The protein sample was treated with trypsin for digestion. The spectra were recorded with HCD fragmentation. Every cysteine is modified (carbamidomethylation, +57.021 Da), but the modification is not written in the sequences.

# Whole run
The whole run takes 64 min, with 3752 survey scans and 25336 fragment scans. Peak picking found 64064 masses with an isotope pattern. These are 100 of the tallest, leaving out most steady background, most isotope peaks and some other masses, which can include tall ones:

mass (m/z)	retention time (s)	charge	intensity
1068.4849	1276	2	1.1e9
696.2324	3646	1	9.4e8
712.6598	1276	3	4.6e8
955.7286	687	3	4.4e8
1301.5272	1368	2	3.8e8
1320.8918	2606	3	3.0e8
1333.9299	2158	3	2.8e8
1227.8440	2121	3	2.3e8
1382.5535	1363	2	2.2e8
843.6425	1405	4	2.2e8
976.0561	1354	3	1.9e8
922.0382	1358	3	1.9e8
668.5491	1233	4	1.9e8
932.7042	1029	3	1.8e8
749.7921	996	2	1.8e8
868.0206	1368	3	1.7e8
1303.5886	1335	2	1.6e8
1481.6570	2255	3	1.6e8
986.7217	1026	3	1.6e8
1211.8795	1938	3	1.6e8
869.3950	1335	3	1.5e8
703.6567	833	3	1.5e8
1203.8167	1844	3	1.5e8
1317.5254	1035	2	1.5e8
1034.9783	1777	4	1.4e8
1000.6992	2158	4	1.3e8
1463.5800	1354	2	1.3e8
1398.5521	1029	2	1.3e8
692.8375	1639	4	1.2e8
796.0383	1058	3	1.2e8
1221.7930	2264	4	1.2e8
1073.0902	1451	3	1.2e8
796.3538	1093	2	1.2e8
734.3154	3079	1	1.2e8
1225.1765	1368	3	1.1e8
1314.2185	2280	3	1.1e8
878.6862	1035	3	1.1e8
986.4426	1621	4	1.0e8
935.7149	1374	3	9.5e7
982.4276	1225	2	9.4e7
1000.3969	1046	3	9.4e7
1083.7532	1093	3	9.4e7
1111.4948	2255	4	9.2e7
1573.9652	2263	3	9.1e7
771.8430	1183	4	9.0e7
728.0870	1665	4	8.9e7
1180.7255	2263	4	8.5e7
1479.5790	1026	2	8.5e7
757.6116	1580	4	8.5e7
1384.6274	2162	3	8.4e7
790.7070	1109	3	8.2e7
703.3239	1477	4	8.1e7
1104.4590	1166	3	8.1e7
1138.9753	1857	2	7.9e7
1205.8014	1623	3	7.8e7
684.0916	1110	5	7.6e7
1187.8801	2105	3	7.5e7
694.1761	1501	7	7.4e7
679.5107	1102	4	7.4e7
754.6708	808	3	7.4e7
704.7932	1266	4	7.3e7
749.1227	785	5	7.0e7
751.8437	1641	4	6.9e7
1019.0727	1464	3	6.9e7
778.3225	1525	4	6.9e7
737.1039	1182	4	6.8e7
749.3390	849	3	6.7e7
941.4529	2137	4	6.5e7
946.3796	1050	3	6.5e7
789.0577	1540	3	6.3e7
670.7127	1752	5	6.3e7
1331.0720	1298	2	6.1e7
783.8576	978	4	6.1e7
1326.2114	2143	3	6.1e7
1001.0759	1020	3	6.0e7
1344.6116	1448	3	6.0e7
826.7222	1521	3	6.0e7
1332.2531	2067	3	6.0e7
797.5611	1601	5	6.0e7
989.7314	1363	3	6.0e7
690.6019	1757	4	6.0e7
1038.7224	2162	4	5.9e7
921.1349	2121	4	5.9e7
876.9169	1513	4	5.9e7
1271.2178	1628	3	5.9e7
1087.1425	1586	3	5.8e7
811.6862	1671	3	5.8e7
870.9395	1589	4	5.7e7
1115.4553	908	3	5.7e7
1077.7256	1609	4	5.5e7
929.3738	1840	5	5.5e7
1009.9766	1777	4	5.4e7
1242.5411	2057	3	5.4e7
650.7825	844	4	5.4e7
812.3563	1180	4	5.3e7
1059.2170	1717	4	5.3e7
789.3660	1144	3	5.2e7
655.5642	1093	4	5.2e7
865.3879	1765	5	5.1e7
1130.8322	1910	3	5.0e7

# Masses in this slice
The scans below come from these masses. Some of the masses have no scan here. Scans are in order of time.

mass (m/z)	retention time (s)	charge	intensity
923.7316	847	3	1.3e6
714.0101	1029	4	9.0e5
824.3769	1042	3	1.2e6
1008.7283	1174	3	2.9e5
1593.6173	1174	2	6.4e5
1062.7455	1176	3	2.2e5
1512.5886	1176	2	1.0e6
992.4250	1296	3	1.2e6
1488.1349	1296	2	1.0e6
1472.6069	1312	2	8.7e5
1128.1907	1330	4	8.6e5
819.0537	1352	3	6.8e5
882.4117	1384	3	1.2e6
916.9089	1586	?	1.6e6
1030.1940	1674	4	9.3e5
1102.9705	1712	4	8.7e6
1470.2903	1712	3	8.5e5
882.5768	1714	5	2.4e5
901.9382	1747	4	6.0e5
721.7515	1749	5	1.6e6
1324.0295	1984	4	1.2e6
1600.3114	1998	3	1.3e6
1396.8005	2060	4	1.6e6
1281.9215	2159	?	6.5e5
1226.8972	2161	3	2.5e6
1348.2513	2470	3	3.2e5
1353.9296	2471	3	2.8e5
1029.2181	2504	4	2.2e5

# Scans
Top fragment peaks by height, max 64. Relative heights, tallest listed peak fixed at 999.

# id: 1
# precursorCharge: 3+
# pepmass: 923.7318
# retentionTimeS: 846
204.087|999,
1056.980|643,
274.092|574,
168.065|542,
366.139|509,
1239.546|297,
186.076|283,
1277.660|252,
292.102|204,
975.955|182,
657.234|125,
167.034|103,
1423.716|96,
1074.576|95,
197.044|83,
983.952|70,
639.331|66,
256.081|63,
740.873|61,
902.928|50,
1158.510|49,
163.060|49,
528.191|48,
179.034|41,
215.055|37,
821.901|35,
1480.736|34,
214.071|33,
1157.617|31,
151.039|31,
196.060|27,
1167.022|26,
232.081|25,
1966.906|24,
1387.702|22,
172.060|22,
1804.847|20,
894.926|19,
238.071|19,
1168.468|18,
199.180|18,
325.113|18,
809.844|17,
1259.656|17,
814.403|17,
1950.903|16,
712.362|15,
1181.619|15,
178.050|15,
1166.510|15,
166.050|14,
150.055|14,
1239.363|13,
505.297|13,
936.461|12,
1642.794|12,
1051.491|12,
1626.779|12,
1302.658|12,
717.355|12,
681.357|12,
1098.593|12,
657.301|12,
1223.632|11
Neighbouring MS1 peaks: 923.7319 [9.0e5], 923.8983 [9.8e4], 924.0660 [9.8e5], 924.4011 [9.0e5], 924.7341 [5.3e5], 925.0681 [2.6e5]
Fragment assignments: none
ID: not identified

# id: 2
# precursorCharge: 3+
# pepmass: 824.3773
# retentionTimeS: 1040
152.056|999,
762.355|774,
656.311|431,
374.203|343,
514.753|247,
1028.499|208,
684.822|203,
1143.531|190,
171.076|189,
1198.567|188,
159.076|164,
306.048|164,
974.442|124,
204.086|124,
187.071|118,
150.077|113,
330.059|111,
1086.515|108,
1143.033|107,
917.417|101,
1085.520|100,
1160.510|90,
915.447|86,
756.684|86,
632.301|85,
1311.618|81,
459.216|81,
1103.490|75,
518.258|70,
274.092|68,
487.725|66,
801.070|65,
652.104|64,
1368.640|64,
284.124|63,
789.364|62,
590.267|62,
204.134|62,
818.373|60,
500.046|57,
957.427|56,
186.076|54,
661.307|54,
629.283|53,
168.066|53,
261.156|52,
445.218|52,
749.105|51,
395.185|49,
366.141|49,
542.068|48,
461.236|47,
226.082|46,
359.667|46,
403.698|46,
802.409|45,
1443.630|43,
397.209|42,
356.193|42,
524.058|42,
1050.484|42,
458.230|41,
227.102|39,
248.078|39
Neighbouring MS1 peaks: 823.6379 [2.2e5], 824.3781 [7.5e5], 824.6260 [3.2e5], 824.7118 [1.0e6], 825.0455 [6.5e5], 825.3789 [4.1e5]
Fragment assignments: 204.134 y2 +GK | 261.156 y3 +G | 374.203 y4 +P[+15.9949] | 461.236 y5 +S | 518.258 y6 +G | 632.301 y7 +N | 802.409 y9 +GI | 915.447 y10 +P[+15.9949] | 458.230 y10++ | 1028.499 y11 +P[+15.9949] | 514.753 y11++ | 1085.520 y12 +G | 1198.567 y13 +P[+15.9949] | 1311.618 y14 +P[+15.9949] | 656.311 y14++ | 1368.640 y15 +G | 684.822 y15++ | 1086.515 y24++ | 1143.033 y25++ +P[+15.9949] | 762.355 y25+++ | 187.071 b2 +GE | 1103.490 b12 | 1160.510 b13 +G | 1443.630 b16 +P[+15.9949]P[+15.9949]G | 356.193 y4-H2O | 957.427 b11-H2O | 159.076 a2 | 818.373 precursor-H2O+++ | 171.076 int(P[+15.9949]G) | 227.102 int(P[+15.9949]P[+15.9949]) | 284.124 int(GP[+15.9949]P[+15.9949]) | 397.209 int(P[+15.9949]P[+15.9949]GI) | 590.267 int(P[+15.9949]GPQGH) | 1143.531 y25++ isotope
ID: GEP[+15.9949]GPQGHAGAQGP[+15.9949]P[+15.9949]GP[+15.9949]P[+15.9949]GINGSP[+15.9949]GGK
Reliability: favoured, 65%
Alternative assignments: GEPGP[+15.9949]QGHAGAQGP[+15.9949]P[+15.9949]GP[+15.9949]P[+15.9949]GINGSP[+15.9949]GGK (outside chance, 5%)
Localization is not certain.

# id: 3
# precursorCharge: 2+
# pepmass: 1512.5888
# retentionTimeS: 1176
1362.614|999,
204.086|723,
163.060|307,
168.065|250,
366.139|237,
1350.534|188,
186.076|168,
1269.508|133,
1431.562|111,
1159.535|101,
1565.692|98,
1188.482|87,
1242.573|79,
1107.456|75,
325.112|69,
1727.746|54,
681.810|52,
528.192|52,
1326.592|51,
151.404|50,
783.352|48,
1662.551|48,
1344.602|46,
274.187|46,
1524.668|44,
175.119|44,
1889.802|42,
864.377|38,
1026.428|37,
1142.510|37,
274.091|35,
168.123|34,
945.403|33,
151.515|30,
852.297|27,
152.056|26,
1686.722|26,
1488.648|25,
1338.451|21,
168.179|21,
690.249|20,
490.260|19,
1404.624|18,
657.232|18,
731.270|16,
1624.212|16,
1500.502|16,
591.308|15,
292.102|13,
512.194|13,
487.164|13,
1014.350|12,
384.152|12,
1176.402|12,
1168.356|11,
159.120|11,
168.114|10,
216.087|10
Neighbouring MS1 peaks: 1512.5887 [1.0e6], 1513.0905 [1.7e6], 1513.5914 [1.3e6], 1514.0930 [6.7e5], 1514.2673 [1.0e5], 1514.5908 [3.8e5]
Fragment assignments: 175.119 y1 +R | 274.187 y2 +V | 490.260 y4 +SE | 591.308 y5 +T | 384.152 b3 +YGY | 168.065 oxonium HexNAc-2H2O | 186.076 oxonium HexNAc-H2O | 204.086 oxonium HexNAc | 366.139 oxonium HexHexNAc | 528.192 oxonium Hex2HexNAc | 681.810 Y1++ | 783.352 Y2++ | 864.377 Y3++ | 945.403 Y4++ | 1026.428 Y5++ | 1159.535 Y0 | 1362.614 Y1 | 1565.692 Y2 | 1727.746 Y3 | 1889.802 Y4
ID: YGYANTSEVR with an N-glycan of about 1865 Da, composition not settled
Reliability: probable, 90%

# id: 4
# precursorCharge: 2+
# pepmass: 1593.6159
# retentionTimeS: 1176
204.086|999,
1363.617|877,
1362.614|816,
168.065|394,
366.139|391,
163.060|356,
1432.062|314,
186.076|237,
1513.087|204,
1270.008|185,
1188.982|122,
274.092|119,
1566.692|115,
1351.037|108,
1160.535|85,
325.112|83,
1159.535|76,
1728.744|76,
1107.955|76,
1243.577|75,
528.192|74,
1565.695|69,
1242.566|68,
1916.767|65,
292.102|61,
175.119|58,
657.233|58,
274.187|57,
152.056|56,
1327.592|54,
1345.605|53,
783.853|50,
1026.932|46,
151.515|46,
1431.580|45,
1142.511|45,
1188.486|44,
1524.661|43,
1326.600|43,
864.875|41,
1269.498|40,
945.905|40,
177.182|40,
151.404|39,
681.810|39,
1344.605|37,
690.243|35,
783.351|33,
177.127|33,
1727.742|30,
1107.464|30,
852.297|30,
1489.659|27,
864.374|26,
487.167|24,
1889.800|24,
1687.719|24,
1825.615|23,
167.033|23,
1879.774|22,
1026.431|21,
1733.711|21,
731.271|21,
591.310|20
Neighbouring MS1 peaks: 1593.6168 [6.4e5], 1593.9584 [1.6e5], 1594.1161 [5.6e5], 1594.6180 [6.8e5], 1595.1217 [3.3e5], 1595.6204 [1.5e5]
Fragment assignments: 175.119 y1 +R | 274.187 y2 +V | 591.310 y5 +TSE | 168.065 oxonium HexNAc-2H2O | 186.076 oxonium HexNAc-H2O | 204.086 oxonium HexNAc | 366.139 oxonium HexHexNAc | 528.192 oxonium Hex2HexNAc | 681.810 Y1++ | 783.351 Y2++ | 864.374 Y3++ | 1026.431 Y5++ | 1159.535 Y0 | 1362.614 Y1 | 1565.695 Y2 | 1727.742 Y3 | 1889.800 Y4 | 783.853 Y2++ isotope | 864.875 Y3++ isotope | 1026.932 Y5++ isotope | 1160.535 Y0 isotope | 1363.617 Y1 isotope | 1566.692 Y2 isotope
ID: YGYANTSEVR carrying about 2027 Da of N-glycan of unsettled composition
Reliability: probable, 90%

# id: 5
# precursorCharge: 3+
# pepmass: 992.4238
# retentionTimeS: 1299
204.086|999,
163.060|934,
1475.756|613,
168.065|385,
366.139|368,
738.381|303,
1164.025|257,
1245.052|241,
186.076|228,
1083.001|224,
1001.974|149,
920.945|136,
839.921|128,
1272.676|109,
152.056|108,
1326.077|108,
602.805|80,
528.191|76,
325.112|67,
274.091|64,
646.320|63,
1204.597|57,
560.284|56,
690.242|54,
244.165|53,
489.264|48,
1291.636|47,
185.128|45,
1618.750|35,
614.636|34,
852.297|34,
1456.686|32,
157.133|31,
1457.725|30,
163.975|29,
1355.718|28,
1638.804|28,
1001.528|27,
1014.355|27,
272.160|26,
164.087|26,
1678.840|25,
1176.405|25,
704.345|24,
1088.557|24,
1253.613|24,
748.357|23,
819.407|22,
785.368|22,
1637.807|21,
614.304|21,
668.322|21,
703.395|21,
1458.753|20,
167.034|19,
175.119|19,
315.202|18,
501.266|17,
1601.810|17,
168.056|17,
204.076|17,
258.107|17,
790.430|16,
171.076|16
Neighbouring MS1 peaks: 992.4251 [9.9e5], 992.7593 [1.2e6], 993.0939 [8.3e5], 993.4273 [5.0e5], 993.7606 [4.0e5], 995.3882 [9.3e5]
Fragment assignments: 244.165 y2 +PK | 315.202 y3 +A | 489.264 y5 +SS | 703.395 y7 +TI | 790.430 y8 +S | 1001.528 y10 +PN | 501.266 y10++ | 1088.557 y11 +S | 185.128 b2 +AL | 272.160 b3 +S | 157.133 a2 | 168.065 oxonium HexNAc-2H2O | 186.076 oxonium HexNAc-H2O | 204.086 oxonium HexNAc | 366.139 oxonium HexHexNAc | 528.191 oxonium Hex2HexNAc | 560.284 Y2+++ | 614.304 Y3+++ | 668.322 Y4+++ | 738.381 Y1++ | 839.921 Y2++ | 920.945 Y3++ | 1001.974 Y4++ | 1083.001 Y5++ | 1272.676 Y0 | 1475.756 Y1 | 1678.840 Y2 | 614.636 Y3+++ isotope
ID: ALSPN[+1702.5813]STISSAPK
Reliability: probable, 90%

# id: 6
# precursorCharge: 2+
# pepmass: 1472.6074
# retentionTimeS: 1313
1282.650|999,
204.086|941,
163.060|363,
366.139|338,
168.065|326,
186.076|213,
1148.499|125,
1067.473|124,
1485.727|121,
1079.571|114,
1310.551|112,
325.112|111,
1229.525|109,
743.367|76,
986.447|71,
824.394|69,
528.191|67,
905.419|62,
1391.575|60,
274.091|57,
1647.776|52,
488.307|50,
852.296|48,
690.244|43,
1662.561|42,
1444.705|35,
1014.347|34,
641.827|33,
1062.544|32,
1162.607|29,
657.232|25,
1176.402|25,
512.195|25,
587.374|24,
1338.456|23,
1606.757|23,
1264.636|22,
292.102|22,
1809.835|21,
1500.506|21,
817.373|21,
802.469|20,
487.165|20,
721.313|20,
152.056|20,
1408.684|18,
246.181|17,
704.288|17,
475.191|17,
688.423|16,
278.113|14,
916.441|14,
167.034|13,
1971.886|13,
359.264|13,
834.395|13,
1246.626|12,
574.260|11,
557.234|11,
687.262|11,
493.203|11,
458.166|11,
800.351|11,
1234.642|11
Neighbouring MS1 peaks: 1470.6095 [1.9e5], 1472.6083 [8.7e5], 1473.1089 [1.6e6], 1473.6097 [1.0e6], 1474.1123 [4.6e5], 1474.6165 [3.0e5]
Fragment assignments: 246.181 y2 +VK | 359.264 y3 +I | 488.307 y4 +E | 587.374 y5 +V | 688.423 y6 +T | 802.469 y7 +N | 278.113 b2 +YN | 493.203 b4 +NT | 721.313 b6 +VE | 834.395 b7 +I | 475.191 b4-H2O | 574.260 b5-H2O | 704.288 b6-NH3 | 817.373 b7-NH3 | 916.441 b8-NH3 | 168.065 oxonium HexNAc-2H2O | 186.076 oxonium HexNAc-H2O | 204.086 oxonium HexNAc | 366.139 oxonium HexHexNAc | 528.191 oxonium Hex2HexNAc | 641.827 Y1++ | 743.367 Y2++ | 824.394 Y3++ | 905.419 Y4++ | 986.447 Y5++ | 1079.571 Y0 | 1282.650 Y1 | 1485.727 Y2 | 1647.776 Y3 | 1809.835 Y4 | 1971.886 Y5
ID: YNNTVEIVK carrying about 1865 Da of N-glycan of unsettled composition
Reliability: probable, 90%

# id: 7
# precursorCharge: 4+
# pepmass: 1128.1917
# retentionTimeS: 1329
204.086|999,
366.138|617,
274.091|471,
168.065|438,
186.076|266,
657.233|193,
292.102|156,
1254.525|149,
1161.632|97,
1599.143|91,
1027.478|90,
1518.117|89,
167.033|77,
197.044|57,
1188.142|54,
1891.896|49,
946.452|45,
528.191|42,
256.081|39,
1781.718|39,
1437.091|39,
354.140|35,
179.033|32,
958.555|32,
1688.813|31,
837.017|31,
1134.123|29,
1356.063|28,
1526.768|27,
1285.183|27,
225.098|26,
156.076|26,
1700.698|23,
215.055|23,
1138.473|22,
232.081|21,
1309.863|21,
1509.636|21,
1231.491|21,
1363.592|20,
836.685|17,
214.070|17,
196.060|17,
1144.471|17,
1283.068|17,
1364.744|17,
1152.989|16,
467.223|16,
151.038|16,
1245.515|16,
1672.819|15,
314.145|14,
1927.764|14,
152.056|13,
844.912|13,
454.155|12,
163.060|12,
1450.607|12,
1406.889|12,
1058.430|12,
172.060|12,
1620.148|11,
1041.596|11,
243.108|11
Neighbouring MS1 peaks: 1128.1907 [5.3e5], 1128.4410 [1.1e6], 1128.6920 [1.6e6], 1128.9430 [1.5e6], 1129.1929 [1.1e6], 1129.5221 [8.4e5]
Fragment assignments: 156.076 y1 +H | 243.108 y2 +S | 314.145 y3 +A | 225.098 b2 +SH | 354.140 b3 +E | 467.223 b4 +I | 1138.473 b9 | 1363.592 b11 +PQ | 1450.607 b12 +S | 168.065 oxonium HexNAc-2H2O | 186.076 oxonium HexNAc-H2O | 204.086 oxonium HexNAc | 274.091 oxonium NeuAc-H2O | 292.102 oxonium NeuAc | 366.138 oxonium HexHexNAc | 528.191 oxonium Hex2HexNAc | 657.233 oxonium HexHexNAcNeuAc | 836.685 Y1+++ | 1152.989 Y0++ | 1254.525 Y1++ | 1356.063 Y2++ | 1437.091 Y3++ | 1518.117 Y4++ | 1599.143 Y5++ | 837.017 Y1+++ isotope
ID: SHEIWTHSCPQSPGN[+2204.7724]GTDASH
Reliability: probable, 90%

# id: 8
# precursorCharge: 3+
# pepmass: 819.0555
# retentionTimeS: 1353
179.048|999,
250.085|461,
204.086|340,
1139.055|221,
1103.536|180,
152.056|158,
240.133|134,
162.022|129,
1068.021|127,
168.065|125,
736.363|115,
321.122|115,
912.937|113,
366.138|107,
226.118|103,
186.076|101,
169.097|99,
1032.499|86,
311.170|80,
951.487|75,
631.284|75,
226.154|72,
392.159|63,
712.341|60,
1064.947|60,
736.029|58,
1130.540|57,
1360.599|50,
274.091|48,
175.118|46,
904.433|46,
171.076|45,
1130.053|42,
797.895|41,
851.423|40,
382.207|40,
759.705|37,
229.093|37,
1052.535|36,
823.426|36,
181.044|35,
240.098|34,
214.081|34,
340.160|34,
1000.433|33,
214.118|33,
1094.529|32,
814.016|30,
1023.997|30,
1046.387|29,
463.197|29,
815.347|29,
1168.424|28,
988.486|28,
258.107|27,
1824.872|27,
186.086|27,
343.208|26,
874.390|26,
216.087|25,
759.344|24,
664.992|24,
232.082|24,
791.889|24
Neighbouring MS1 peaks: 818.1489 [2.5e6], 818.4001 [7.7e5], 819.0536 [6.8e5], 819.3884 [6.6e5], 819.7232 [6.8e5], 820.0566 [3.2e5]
Fragment assignments: 179.048 y1 +C | 250.085 y2 +A | 321.122 y3 +A | 392.159 y4 +A | 463.197 y5 +A | 631.284 y7 +PA | 759.344 y8 +Q | 874.390 b9 | 1824.872 b18 | 912.937 b18++ | 1032.499 b21++ +PAA | 1068.021 b22++ +A | 1103.536 b23++ +A | 1139.055 b24++ +A | 214.081 b3-H2O | 1094.529 b23-H2O++ | 1130.053 b24-H2O++ | 1130.540 b24-NH3++ | 169.097 int(PA) | 186.086 int(GQ) | 214.118 int(AAA) | 226.118 int(PQ) | 226.154 int(PK) | 240.133 int(PAA) | 311.170 int(PAAA) | 340.160 int(PQN) | 382.207 int(PAAAA)
ID: GSSPQNTTTPKPSVEGQQPAAAAAC
Reliability: probable, 90%

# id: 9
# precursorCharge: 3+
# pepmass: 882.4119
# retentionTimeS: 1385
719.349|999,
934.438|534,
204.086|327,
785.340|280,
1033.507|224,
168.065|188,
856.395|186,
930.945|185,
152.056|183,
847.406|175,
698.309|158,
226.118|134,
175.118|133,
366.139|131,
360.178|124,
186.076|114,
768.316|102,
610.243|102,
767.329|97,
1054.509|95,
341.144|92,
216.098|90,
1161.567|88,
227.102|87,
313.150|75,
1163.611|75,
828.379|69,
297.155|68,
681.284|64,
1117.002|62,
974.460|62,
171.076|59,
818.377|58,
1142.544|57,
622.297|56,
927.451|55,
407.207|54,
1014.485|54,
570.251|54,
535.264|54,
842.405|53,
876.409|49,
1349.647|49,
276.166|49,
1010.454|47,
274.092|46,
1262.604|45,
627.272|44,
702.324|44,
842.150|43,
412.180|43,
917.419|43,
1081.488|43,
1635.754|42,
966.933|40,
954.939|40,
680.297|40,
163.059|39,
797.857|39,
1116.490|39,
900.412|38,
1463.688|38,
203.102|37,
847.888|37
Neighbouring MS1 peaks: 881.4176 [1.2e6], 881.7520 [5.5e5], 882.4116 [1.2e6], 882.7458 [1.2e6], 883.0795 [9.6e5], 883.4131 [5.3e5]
Fragment assignments: 175.118 y1 +R | 276.166 y2 +T | 407.207 y3 +M | 535.264 y5 +GA | 622.297 y6 +S | 719.349 y7 +P | 360.178 y7++ | 847.406 y8 +Q | 934.438 y9 +S | 1033.507 y10 +V | 1161.567 y11 +Q | 1262.604 y12 +T | 1349.647 y13 +S | 1463.688 y14 +N | 930.945 y18++ | 974.460 y19++ +S | 216.098 b2 +QS | 313.150 b3 +P | 627.272 b6 +ENA | 698.309 b7 +A | 785.340 b8 +S | 1010.454 b10 +PQ | 1081.488 b11 +A | 702.324 y7-NH3 | 917.419 y9-NH3 | 610.243 b6-NH3 | 680.297 b7-H2O | 681.284 b7-NH3 | 767.329 b8-H2O | 768.316 b8-NH3 | 876.409 precursor-H2O+++ | 226.118 int(PQ) | 227.102 int(PE) | 297.155 int(PQA) | 341.144 int(PEN) | 412.180 int(PENA) | 570.251 int(PENAAS)
ID: QSPENAASPQATNSTQVSQPSGAMTR
Reliability: secure, 99%

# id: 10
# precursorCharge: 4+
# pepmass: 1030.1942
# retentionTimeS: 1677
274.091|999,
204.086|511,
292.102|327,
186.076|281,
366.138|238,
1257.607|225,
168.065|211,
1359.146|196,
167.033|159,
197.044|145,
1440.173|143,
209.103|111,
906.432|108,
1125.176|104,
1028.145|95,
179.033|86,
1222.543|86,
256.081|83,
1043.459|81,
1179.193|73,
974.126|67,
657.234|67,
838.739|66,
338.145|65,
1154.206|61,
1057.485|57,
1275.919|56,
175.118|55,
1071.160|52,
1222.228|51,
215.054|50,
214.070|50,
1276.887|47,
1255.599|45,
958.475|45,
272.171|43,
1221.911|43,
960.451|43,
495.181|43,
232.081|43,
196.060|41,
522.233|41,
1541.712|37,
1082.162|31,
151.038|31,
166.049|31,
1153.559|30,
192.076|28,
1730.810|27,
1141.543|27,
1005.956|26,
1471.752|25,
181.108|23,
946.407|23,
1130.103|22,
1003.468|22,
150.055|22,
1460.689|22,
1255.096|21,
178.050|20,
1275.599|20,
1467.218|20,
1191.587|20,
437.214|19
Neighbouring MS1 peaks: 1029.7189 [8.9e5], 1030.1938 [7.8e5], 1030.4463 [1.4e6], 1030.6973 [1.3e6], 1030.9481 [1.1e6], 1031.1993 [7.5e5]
Fragment assignments: none
ID: no confident match

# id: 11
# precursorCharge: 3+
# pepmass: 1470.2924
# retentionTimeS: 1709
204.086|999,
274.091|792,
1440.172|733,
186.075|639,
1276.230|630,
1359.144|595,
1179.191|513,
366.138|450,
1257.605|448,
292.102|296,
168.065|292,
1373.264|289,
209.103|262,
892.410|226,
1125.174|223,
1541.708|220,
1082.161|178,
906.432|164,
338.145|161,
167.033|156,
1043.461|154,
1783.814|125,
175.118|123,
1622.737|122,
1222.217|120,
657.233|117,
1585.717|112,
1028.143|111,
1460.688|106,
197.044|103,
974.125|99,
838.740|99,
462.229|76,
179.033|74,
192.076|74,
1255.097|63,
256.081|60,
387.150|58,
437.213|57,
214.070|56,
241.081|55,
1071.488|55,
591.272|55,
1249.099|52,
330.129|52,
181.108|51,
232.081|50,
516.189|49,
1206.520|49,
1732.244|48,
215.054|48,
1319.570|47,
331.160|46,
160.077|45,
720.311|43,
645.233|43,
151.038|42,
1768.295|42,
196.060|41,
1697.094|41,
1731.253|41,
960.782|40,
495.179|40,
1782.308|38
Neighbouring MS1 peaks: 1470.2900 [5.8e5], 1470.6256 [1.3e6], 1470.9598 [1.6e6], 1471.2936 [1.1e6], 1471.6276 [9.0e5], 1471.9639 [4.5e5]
Fragment assignments: 175.118 y1 +R | 462.229 y4 +TGE | 591.272 y5 +E | 720.311 y6 +E | 1043.461 y9 +PPE | 1206.520 y10 +Y | 209.103 b2 +AH | 338.145 b3 +E | 437.213 b4 +V | 181.108 a2 | 168.065 oxonium HexNAc-2H2O | 186.075 oxonium HexNAc-H2O | 204.086 oxonium HexNAc | 274.091 oxonium NeuAc-H2O | 292.102 oxonium NeuAc | 366.138 oxonium HexHexNAc | 657.233 oxonium HexHexNAcNeuAc | 838.740 Y0+++ | 906.432 Y1+++ | 1257.605 Y0++ | 1359.144 Y1++
ID: AHEVSEISVRTVYPPEEETGER plus O-linked sugar of composition HexNAc2Hex2NeuAc4 (+1894.646 Da), site not determined
Reliability: probable, 90%

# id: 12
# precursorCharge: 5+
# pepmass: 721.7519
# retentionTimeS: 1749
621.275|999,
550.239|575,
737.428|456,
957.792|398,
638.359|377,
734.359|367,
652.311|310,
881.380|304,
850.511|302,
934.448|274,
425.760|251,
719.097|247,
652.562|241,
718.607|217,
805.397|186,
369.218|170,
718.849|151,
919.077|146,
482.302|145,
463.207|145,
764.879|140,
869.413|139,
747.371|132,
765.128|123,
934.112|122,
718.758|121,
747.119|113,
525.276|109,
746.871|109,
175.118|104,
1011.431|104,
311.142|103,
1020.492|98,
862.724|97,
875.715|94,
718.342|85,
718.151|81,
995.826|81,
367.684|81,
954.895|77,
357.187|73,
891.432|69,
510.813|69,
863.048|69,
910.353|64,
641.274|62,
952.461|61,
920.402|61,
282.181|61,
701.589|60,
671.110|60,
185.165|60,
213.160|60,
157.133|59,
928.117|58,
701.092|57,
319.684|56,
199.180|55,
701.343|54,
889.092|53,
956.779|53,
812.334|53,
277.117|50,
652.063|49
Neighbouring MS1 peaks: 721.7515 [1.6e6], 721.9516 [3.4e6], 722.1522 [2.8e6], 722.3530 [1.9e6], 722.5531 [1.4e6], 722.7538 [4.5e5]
Fragment assignments: 175.118 y1 +R | 463.207 y3 +CQ | 550.239 y4 +S | 621.275 y5 +A | 311.142 y5++ | 734.359 y6 +L | 367.684 y6++ | 805.397 y7 +A | 1020.492 y9 +SQ | 881.380 y24+++ | 919.077 y25+++ +I | 956.779 y26+++ +I | 357.187 b3 +KNN | 525.276 b5 +PA | 638.359 b6 +I | 319.684 b6++ | 737.428 b7 +V | 369.218 b7++ | 850.511 b8 +I | 425.760 b8++ | 482.302 b9++ +I | 510.813 b10++ +G | 891.432 b25+++ | 934.112 b26+++ +Q | 957.792 b27+++ +A | 718.151 precursor-H2O^5 | 718.342 precursor-NH3^5 | 185.165 int(IV-CO) | 213.160 int(IV) | 282.181 int(PAI) | 934.448 b26+++ isotope
ID: KNNPAIVIIGNN[+0.9840]GQIHYDHQNDGASQALASCQR
Reliability: uncertain, 60%
Alternative assignments: KNNPAIVIIGNNGQIHYDHQN[+0.9840]DGASQALASCQR (outside chance, 15%); KNNPAIVIIGN[+0.9840]NGQIHYDHQNDGASQALASCQR (outside chance, 10%)
Localization is not certain.

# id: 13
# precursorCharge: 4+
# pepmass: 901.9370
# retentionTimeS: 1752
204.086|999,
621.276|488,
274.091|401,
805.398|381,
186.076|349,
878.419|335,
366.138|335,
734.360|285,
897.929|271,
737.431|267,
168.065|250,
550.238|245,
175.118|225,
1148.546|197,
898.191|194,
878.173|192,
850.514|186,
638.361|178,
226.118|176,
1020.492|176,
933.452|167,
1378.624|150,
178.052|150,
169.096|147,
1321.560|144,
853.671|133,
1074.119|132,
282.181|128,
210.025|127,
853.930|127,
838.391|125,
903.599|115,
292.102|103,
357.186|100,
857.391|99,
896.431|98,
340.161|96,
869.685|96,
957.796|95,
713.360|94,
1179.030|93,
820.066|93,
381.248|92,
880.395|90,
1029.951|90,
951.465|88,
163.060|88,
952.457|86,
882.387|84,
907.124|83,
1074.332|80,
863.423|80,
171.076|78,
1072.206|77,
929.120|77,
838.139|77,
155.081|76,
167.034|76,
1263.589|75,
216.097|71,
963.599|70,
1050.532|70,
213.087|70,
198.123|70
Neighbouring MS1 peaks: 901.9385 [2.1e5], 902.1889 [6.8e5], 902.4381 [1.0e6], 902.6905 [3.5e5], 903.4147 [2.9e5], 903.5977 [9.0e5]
Fragment assignments: 175.118 y1 +R | 550.238 y4 +SCQ | 621.276 y5 +A | 734.360 y6 +L | 805.398 y7 +A | 933.452 y8 +Q | 1020.492 y9 +S | 1148.546 y11 +GA | 1321.560 y24++ | 357.186 b3 +KNN | 638.361 b6 +PAI | 737.431 b7 +V | 850.514 b8 +I | 963.599 b9 +I | 1050.532 b19++ | 957.796 b27+++ | 226.118 b2-NH3 | 340.161 b3-NH3 | 216.097 int(GAS) | 282.181 int(PAI) | 381.248 int(PAIV)
ID: KNNPAIVIIGNN[+0.9840]GQIHYDHQNDGASQALASCQR
Reliability: uncertain, 55%
Alternative assignments: KNNPAIVIIGNNGQIHYDHQN[+0.9840]DGASQALASCQR (outside chance, 10%); KNNPAIVIIGN[+0.9840]NGQIHYDHQNDGASQALASCQR (outside chance, 10%)
Localization is not certain.

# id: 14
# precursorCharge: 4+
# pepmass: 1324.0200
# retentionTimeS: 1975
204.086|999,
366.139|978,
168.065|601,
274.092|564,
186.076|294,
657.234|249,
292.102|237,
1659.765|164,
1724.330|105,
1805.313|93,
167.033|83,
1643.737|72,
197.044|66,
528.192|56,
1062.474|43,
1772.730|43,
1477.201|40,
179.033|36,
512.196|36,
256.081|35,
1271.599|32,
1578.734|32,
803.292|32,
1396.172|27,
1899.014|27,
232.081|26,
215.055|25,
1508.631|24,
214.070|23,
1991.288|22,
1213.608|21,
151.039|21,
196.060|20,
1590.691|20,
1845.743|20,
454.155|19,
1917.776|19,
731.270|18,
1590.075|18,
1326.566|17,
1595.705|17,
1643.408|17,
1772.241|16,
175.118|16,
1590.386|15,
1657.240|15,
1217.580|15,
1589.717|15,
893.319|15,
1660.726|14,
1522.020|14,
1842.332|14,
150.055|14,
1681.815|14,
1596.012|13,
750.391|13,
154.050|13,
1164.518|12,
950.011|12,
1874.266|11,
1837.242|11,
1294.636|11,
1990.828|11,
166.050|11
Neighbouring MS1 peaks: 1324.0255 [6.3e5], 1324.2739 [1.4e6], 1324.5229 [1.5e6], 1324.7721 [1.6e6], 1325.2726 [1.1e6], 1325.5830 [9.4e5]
Fragment assignments: none
ID: no confident match

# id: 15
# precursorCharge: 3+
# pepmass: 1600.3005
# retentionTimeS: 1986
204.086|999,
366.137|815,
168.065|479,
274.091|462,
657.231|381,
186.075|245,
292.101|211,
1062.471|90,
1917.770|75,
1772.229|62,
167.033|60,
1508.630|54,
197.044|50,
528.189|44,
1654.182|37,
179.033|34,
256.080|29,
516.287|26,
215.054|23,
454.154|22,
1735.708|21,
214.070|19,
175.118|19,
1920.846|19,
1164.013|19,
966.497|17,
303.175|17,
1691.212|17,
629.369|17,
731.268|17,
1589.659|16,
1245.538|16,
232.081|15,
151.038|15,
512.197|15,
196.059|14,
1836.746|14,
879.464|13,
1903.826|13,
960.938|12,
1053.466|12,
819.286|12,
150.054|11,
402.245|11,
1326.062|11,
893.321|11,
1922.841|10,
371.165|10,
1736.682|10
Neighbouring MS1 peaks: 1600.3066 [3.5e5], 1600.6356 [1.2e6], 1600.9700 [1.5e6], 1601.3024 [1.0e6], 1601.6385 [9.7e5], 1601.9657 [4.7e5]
Fragment assignments: 175.118 y1 +R | 303.175 y2 +Q | 402.245 y3 +V | 516.287 y4 +N | 629.369 y5 +L | 879.464 y7 +SY | 966.497 y8 +S | 371.165 b3 +QNQ | 168.065 oxonium HexNAc-2H2O | 186.075 oxonium HexNAc-H2O | 204.086 oxonium HexNAc | 274.091 oxonium NeuAc-H2O | 292.101 oxonium NeuAc | 366.137 oxonium HexHexNAc | 512.197 oxonium HexHexNAcFuc | 528.189 oxonium Hex2HexNAc | 657.231 oxonium HexHexNAcNeuAc | 960.938 Y0++ | 1062.471 Y1++ | 1164.013 Y2++ | 1326.062 Y4++ | 1920.846 Y0
ID: QNQCFYNSSYLNVQR with an N-glycan of composition HexNAc5Hex7Fuc1NeuAc2 (+2878.015 Da) (unlocalised)
Reliability: probable, 90%

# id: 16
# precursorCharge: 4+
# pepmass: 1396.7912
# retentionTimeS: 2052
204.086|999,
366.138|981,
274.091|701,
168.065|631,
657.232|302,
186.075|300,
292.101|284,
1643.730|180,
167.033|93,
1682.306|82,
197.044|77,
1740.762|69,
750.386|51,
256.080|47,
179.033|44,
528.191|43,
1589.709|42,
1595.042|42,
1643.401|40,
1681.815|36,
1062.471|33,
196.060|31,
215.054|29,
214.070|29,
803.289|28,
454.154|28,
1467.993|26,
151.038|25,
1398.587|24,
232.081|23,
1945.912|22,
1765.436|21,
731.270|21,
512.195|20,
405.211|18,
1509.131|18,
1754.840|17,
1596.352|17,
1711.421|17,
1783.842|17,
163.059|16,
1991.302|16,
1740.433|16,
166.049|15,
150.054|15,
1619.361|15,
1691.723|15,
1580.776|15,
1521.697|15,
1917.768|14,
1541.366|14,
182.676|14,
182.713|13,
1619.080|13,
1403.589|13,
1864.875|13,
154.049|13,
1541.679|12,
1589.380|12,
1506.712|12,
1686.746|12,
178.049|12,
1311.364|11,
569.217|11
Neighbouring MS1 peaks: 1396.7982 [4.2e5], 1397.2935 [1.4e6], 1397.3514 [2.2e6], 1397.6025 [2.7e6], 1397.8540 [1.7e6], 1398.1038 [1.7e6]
Fragment assignments: none
ID: no confident match

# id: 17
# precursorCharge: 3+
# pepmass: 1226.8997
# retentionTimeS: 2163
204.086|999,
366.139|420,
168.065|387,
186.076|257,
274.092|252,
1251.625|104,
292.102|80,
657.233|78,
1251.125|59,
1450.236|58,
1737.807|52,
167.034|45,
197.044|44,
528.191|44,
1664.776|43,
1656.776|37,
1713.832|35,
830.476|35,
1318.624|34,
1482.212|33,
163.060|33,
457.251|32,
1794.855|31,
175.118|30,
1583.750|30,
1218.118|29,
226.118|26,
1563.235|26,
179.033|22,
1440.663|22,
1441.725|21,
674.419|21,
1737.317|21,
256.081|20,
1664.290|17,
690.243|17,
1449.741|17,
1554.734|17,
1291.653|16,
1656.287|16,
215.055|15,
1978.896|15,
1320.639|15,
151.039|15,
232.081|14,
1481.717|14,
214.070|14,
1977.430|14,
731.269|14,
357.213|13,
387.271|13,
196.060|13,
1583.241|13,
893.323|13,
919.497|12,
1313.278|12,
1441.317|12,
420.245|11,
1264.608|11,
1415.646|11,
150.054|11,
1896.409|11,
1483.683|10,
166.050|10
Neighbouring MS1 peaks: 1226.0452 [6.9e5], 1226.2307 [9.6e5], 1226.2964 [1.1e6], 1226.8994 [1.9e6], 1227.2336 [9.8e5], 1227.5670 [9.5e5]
Fragment assignments: none
ID: no peptide assigned

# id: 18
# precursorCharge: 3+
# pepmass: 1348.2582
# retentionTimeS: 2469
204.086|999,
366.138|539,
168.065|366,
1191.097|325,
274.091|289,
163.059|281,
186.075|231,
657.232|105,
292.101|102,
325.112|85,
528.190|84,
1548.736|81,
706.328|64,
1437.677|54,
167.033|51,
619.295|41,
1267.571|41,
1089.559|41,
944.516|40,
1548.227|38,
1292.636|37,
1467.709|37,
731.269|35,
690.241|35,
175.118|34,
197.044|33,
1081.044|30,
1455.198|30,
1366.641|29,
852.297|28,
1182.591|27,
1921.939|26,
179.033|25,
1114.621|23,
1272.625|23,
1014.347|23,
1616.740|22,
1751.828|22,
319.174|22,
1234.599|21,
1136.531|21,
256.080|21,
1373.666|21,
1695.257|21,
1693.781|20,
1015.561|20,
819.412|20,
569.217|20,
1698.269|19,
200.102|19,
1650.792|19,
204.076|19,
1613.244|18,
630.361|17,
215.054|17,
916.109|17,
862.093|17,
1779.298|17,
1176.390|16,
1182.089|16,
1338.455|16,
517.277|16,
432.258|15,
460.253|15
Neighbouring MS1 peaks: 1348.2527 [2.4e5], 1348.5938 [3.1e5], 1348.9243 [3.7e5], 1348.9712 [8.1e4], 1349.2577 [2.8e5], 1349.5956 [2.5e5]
Fragment assignments: 175.118 y1 +R | 619.295 y5 | 706.328 y6 +S | 819.412 y7 +L | 1234.599 y11 | 200.102 b3 +AGA | 460.253 b5 +FL | 517.277 b6 +G | 630.361 b7 +L | 944.516 b10 +TNV | 1015.561 b11 +A | 1114.621 b12 +V | 432.258 a5 | 168.065 oxonium HexNAc-2H2O | 186.075 oxonium HexNAc-H2O | 204.086 oxonium HexNAc | 366.138 oxonium HexHexNAc | 528.190 oxonium Hex2HexNAc | 862.093 Y2+++ | 916.109 Y3+++ | 1089.559 Y0++ | 1191.097 Y1++ | 1292.636 Y2++ | 1373.666 Y3++
ID: AGAFLGLTNVAVMNLSGNCLR carrying about 1865 Da of N-glycan of unsettled composition
Reliability: probable, 90%

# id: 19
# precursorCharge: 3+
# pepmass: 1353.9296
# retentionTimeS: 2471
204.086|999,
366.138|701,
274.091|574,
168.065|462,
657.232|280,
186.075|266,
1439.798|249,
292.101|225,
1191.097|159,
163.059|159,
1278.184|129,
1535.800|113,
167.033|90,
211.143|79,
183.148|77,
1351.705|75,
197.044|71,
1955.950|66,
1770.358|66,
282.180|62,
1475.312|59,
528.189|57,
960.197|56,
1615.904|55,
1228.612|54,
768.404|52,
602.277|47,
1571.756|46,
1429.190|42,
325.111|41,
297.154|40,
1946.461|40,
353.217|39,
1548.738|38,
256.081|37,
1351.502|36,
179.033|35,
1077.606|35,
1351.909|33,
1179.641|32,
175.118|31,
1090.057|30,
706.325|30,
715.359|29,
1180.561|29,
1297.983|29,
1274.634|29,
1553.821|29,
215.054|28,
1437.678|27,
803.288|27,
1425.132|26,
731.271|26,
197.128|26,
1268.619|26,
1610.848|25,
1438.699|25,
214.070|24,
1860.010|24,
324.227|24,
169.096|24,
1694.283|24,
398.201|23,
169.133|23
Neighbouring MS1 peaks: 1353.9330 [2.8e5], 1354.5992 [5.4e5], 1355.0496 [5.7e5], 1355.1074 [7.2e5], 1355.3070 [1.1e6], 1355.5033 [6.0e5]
Fragment assignments: none
ID: no peptide assigned

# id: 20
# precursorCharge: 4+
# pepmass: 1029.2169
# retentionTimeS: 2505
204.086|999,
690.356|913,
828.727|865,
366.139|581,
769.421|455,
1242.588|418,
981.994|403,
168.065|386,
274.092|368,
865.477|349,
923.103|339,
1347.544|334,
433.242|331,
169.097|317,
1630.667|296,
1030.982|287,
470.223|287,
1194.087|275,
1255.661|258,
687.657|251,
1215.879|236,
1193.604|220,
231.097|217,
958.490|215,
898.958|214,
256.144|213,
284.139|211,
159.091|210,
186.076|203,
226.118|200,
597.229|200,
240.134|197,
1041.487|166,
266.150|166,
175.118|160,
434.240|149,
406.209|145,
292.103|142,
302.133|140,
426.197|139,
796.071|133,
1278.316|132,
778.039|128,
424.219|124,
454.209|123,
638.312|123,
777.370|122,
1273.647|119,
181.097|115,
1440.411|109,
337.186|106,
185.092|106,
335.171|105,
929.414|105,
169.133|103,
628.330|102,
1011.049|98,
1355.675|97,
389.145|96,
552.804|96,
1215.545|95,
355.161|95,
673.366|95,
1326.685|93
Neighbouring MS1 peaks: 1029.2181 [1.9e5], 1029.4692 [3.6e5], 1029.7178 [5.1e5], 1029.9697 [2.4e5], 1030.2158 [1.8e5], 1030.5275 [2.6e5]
Fragment assignments: 175.118 y1 +R | 690.356 y6 | 1355.675 y12 | 898.958 y16++ | 1030.982 y18++ +PS[+79.9663] | 687.657 y18+++ | 777.370 y21+++ +PTA | 1242.588 y23++ +PG | 828.727 y23+++ | 923.103 y25+++ +PW | 1215.545 y33+++ | 231.097 b2 +TE | 302.133 b3 +A | 470.223 b5 +PA | 638.312 b7 +PA | 1347.544 b13 | 1630.667 b15 +PW | 981.994 y18-H3PO4++ | 1193.604 y23-H3PO4++ | 240.134 int(APA) | 266.150 int(PAP) | 337.186 int(APAP) | 355.161 int(PQE) | 424.219 int(PAPAS) | 159.091 imm. W | 1215.879 y33+++ isotope
ID: TEAPAPASST[+79.9663]PQEPWPGPTAPS[+79.9663]PTSRPPWAVDPAFAER
Reliability: uncertain, 45%
Alternative assignments: TEAPAPASS[+79.9663]TPQEPWPGPTAPS[+79.9663]PTSRPPWAVDPAFAER (outside chance, 20%); TEAPAPAS[+79.9663]STPQEPWPGPTAPS[+79.9663]PTSRPPWAVDPAFAER (outside chance, 20%)
Localization is not certain.

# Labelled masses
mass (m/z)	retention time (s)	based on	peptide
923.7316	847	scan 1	unlabelled
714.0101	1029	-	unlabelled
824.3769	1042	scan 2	GEP[+15.9949]GPQGHAGAQGP[+15.9949]P[+15.9949]GP[+15.9949]P[+15.9949]GINGSP[+15.9949]GGK (uncertain)
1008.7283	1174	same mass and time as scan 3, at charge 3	YGYANTSEVR, glycosylated (about 1865 Da of glycan, composition uncertain)
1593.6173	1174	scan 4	YGYANTSEVR with an N-glycan of about 2027 Da, composition not settled
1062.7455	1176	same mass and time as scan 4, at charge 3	YGYANTSEVR carrying about 2027 Da of N-glycan of unsettled composition
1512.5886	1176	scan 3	YGYANTSEVR with an N-glycan of about 1865 Da, composition not settled
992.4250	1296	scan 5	ALSPN[+1702.5813]STISSAPK
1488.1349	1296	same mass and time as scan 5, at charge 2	ALSPN[+1702.5813]STISSAPK
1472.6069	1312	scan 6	YNNTVEIVK carrying about 1865 Da of N-glycan of unsettled composition
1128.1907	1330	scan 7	SHEIWTHSCPQSPGN[+2204.7724]GTDASH
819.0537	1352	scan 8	GSSPQNTTTPKPSVEGQQPAAAAAC
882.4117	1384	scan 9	QSPENAASPQATNSTQVSQPSGAMTR
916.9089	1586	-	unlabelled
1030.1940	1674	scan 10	unlabelled
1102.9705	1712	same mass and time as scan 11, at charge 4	AHEVSEISVRTVYPPEEETGER with O-linked sugar of composition HexNAc2Hex2NeuAc4 (+1894.646 Da); the site is not settled
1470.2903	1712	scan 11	AHEVSEISVRTVYPPEEETGER and O-linked sugar of composition HexNAc2Hex2NeuAc4 (+1894.646 Da), position not fixed by the fragments
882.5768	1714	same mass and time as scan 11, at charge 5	AHEVSEISVRTVYPPEEETGER, carrying O-linked sugar of composition HexNAc2Hex2NeuAc4 (+1894.646 Da) at an undetermined site
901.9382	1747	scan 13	KNNPAIVIIGNN[+0.9840]GQIHYDHQNDGASQALASCQR (uncertain)
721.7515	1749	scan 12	KNNPAIVIIGNN[+0.9840]GQIHYDHQNDGASQALASCQR (site uncertain)
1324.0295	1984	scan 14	unlabelled
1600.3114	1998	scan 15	QNQCFYNSSYLNVQR plus an N-glycan of composition HexNAc5Hex7Fuc1NeuAc2 (+2878.015 Da), site not determined
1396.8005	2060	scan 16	unlabelled
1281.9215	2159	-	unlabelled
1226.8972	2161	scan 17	unlabelled
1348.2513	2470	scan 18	AGAFLGLTNVAVMNLSGNCLR carrying about 1865 Da of N-glycan of unsettled composition
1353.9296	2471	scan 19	unlabelled
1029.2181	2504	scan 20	TEAPAPASST[+79.9663]PQEPWPGPTAPS[+79.9663]PTSRPPWAVDPAFAER (site uncertain)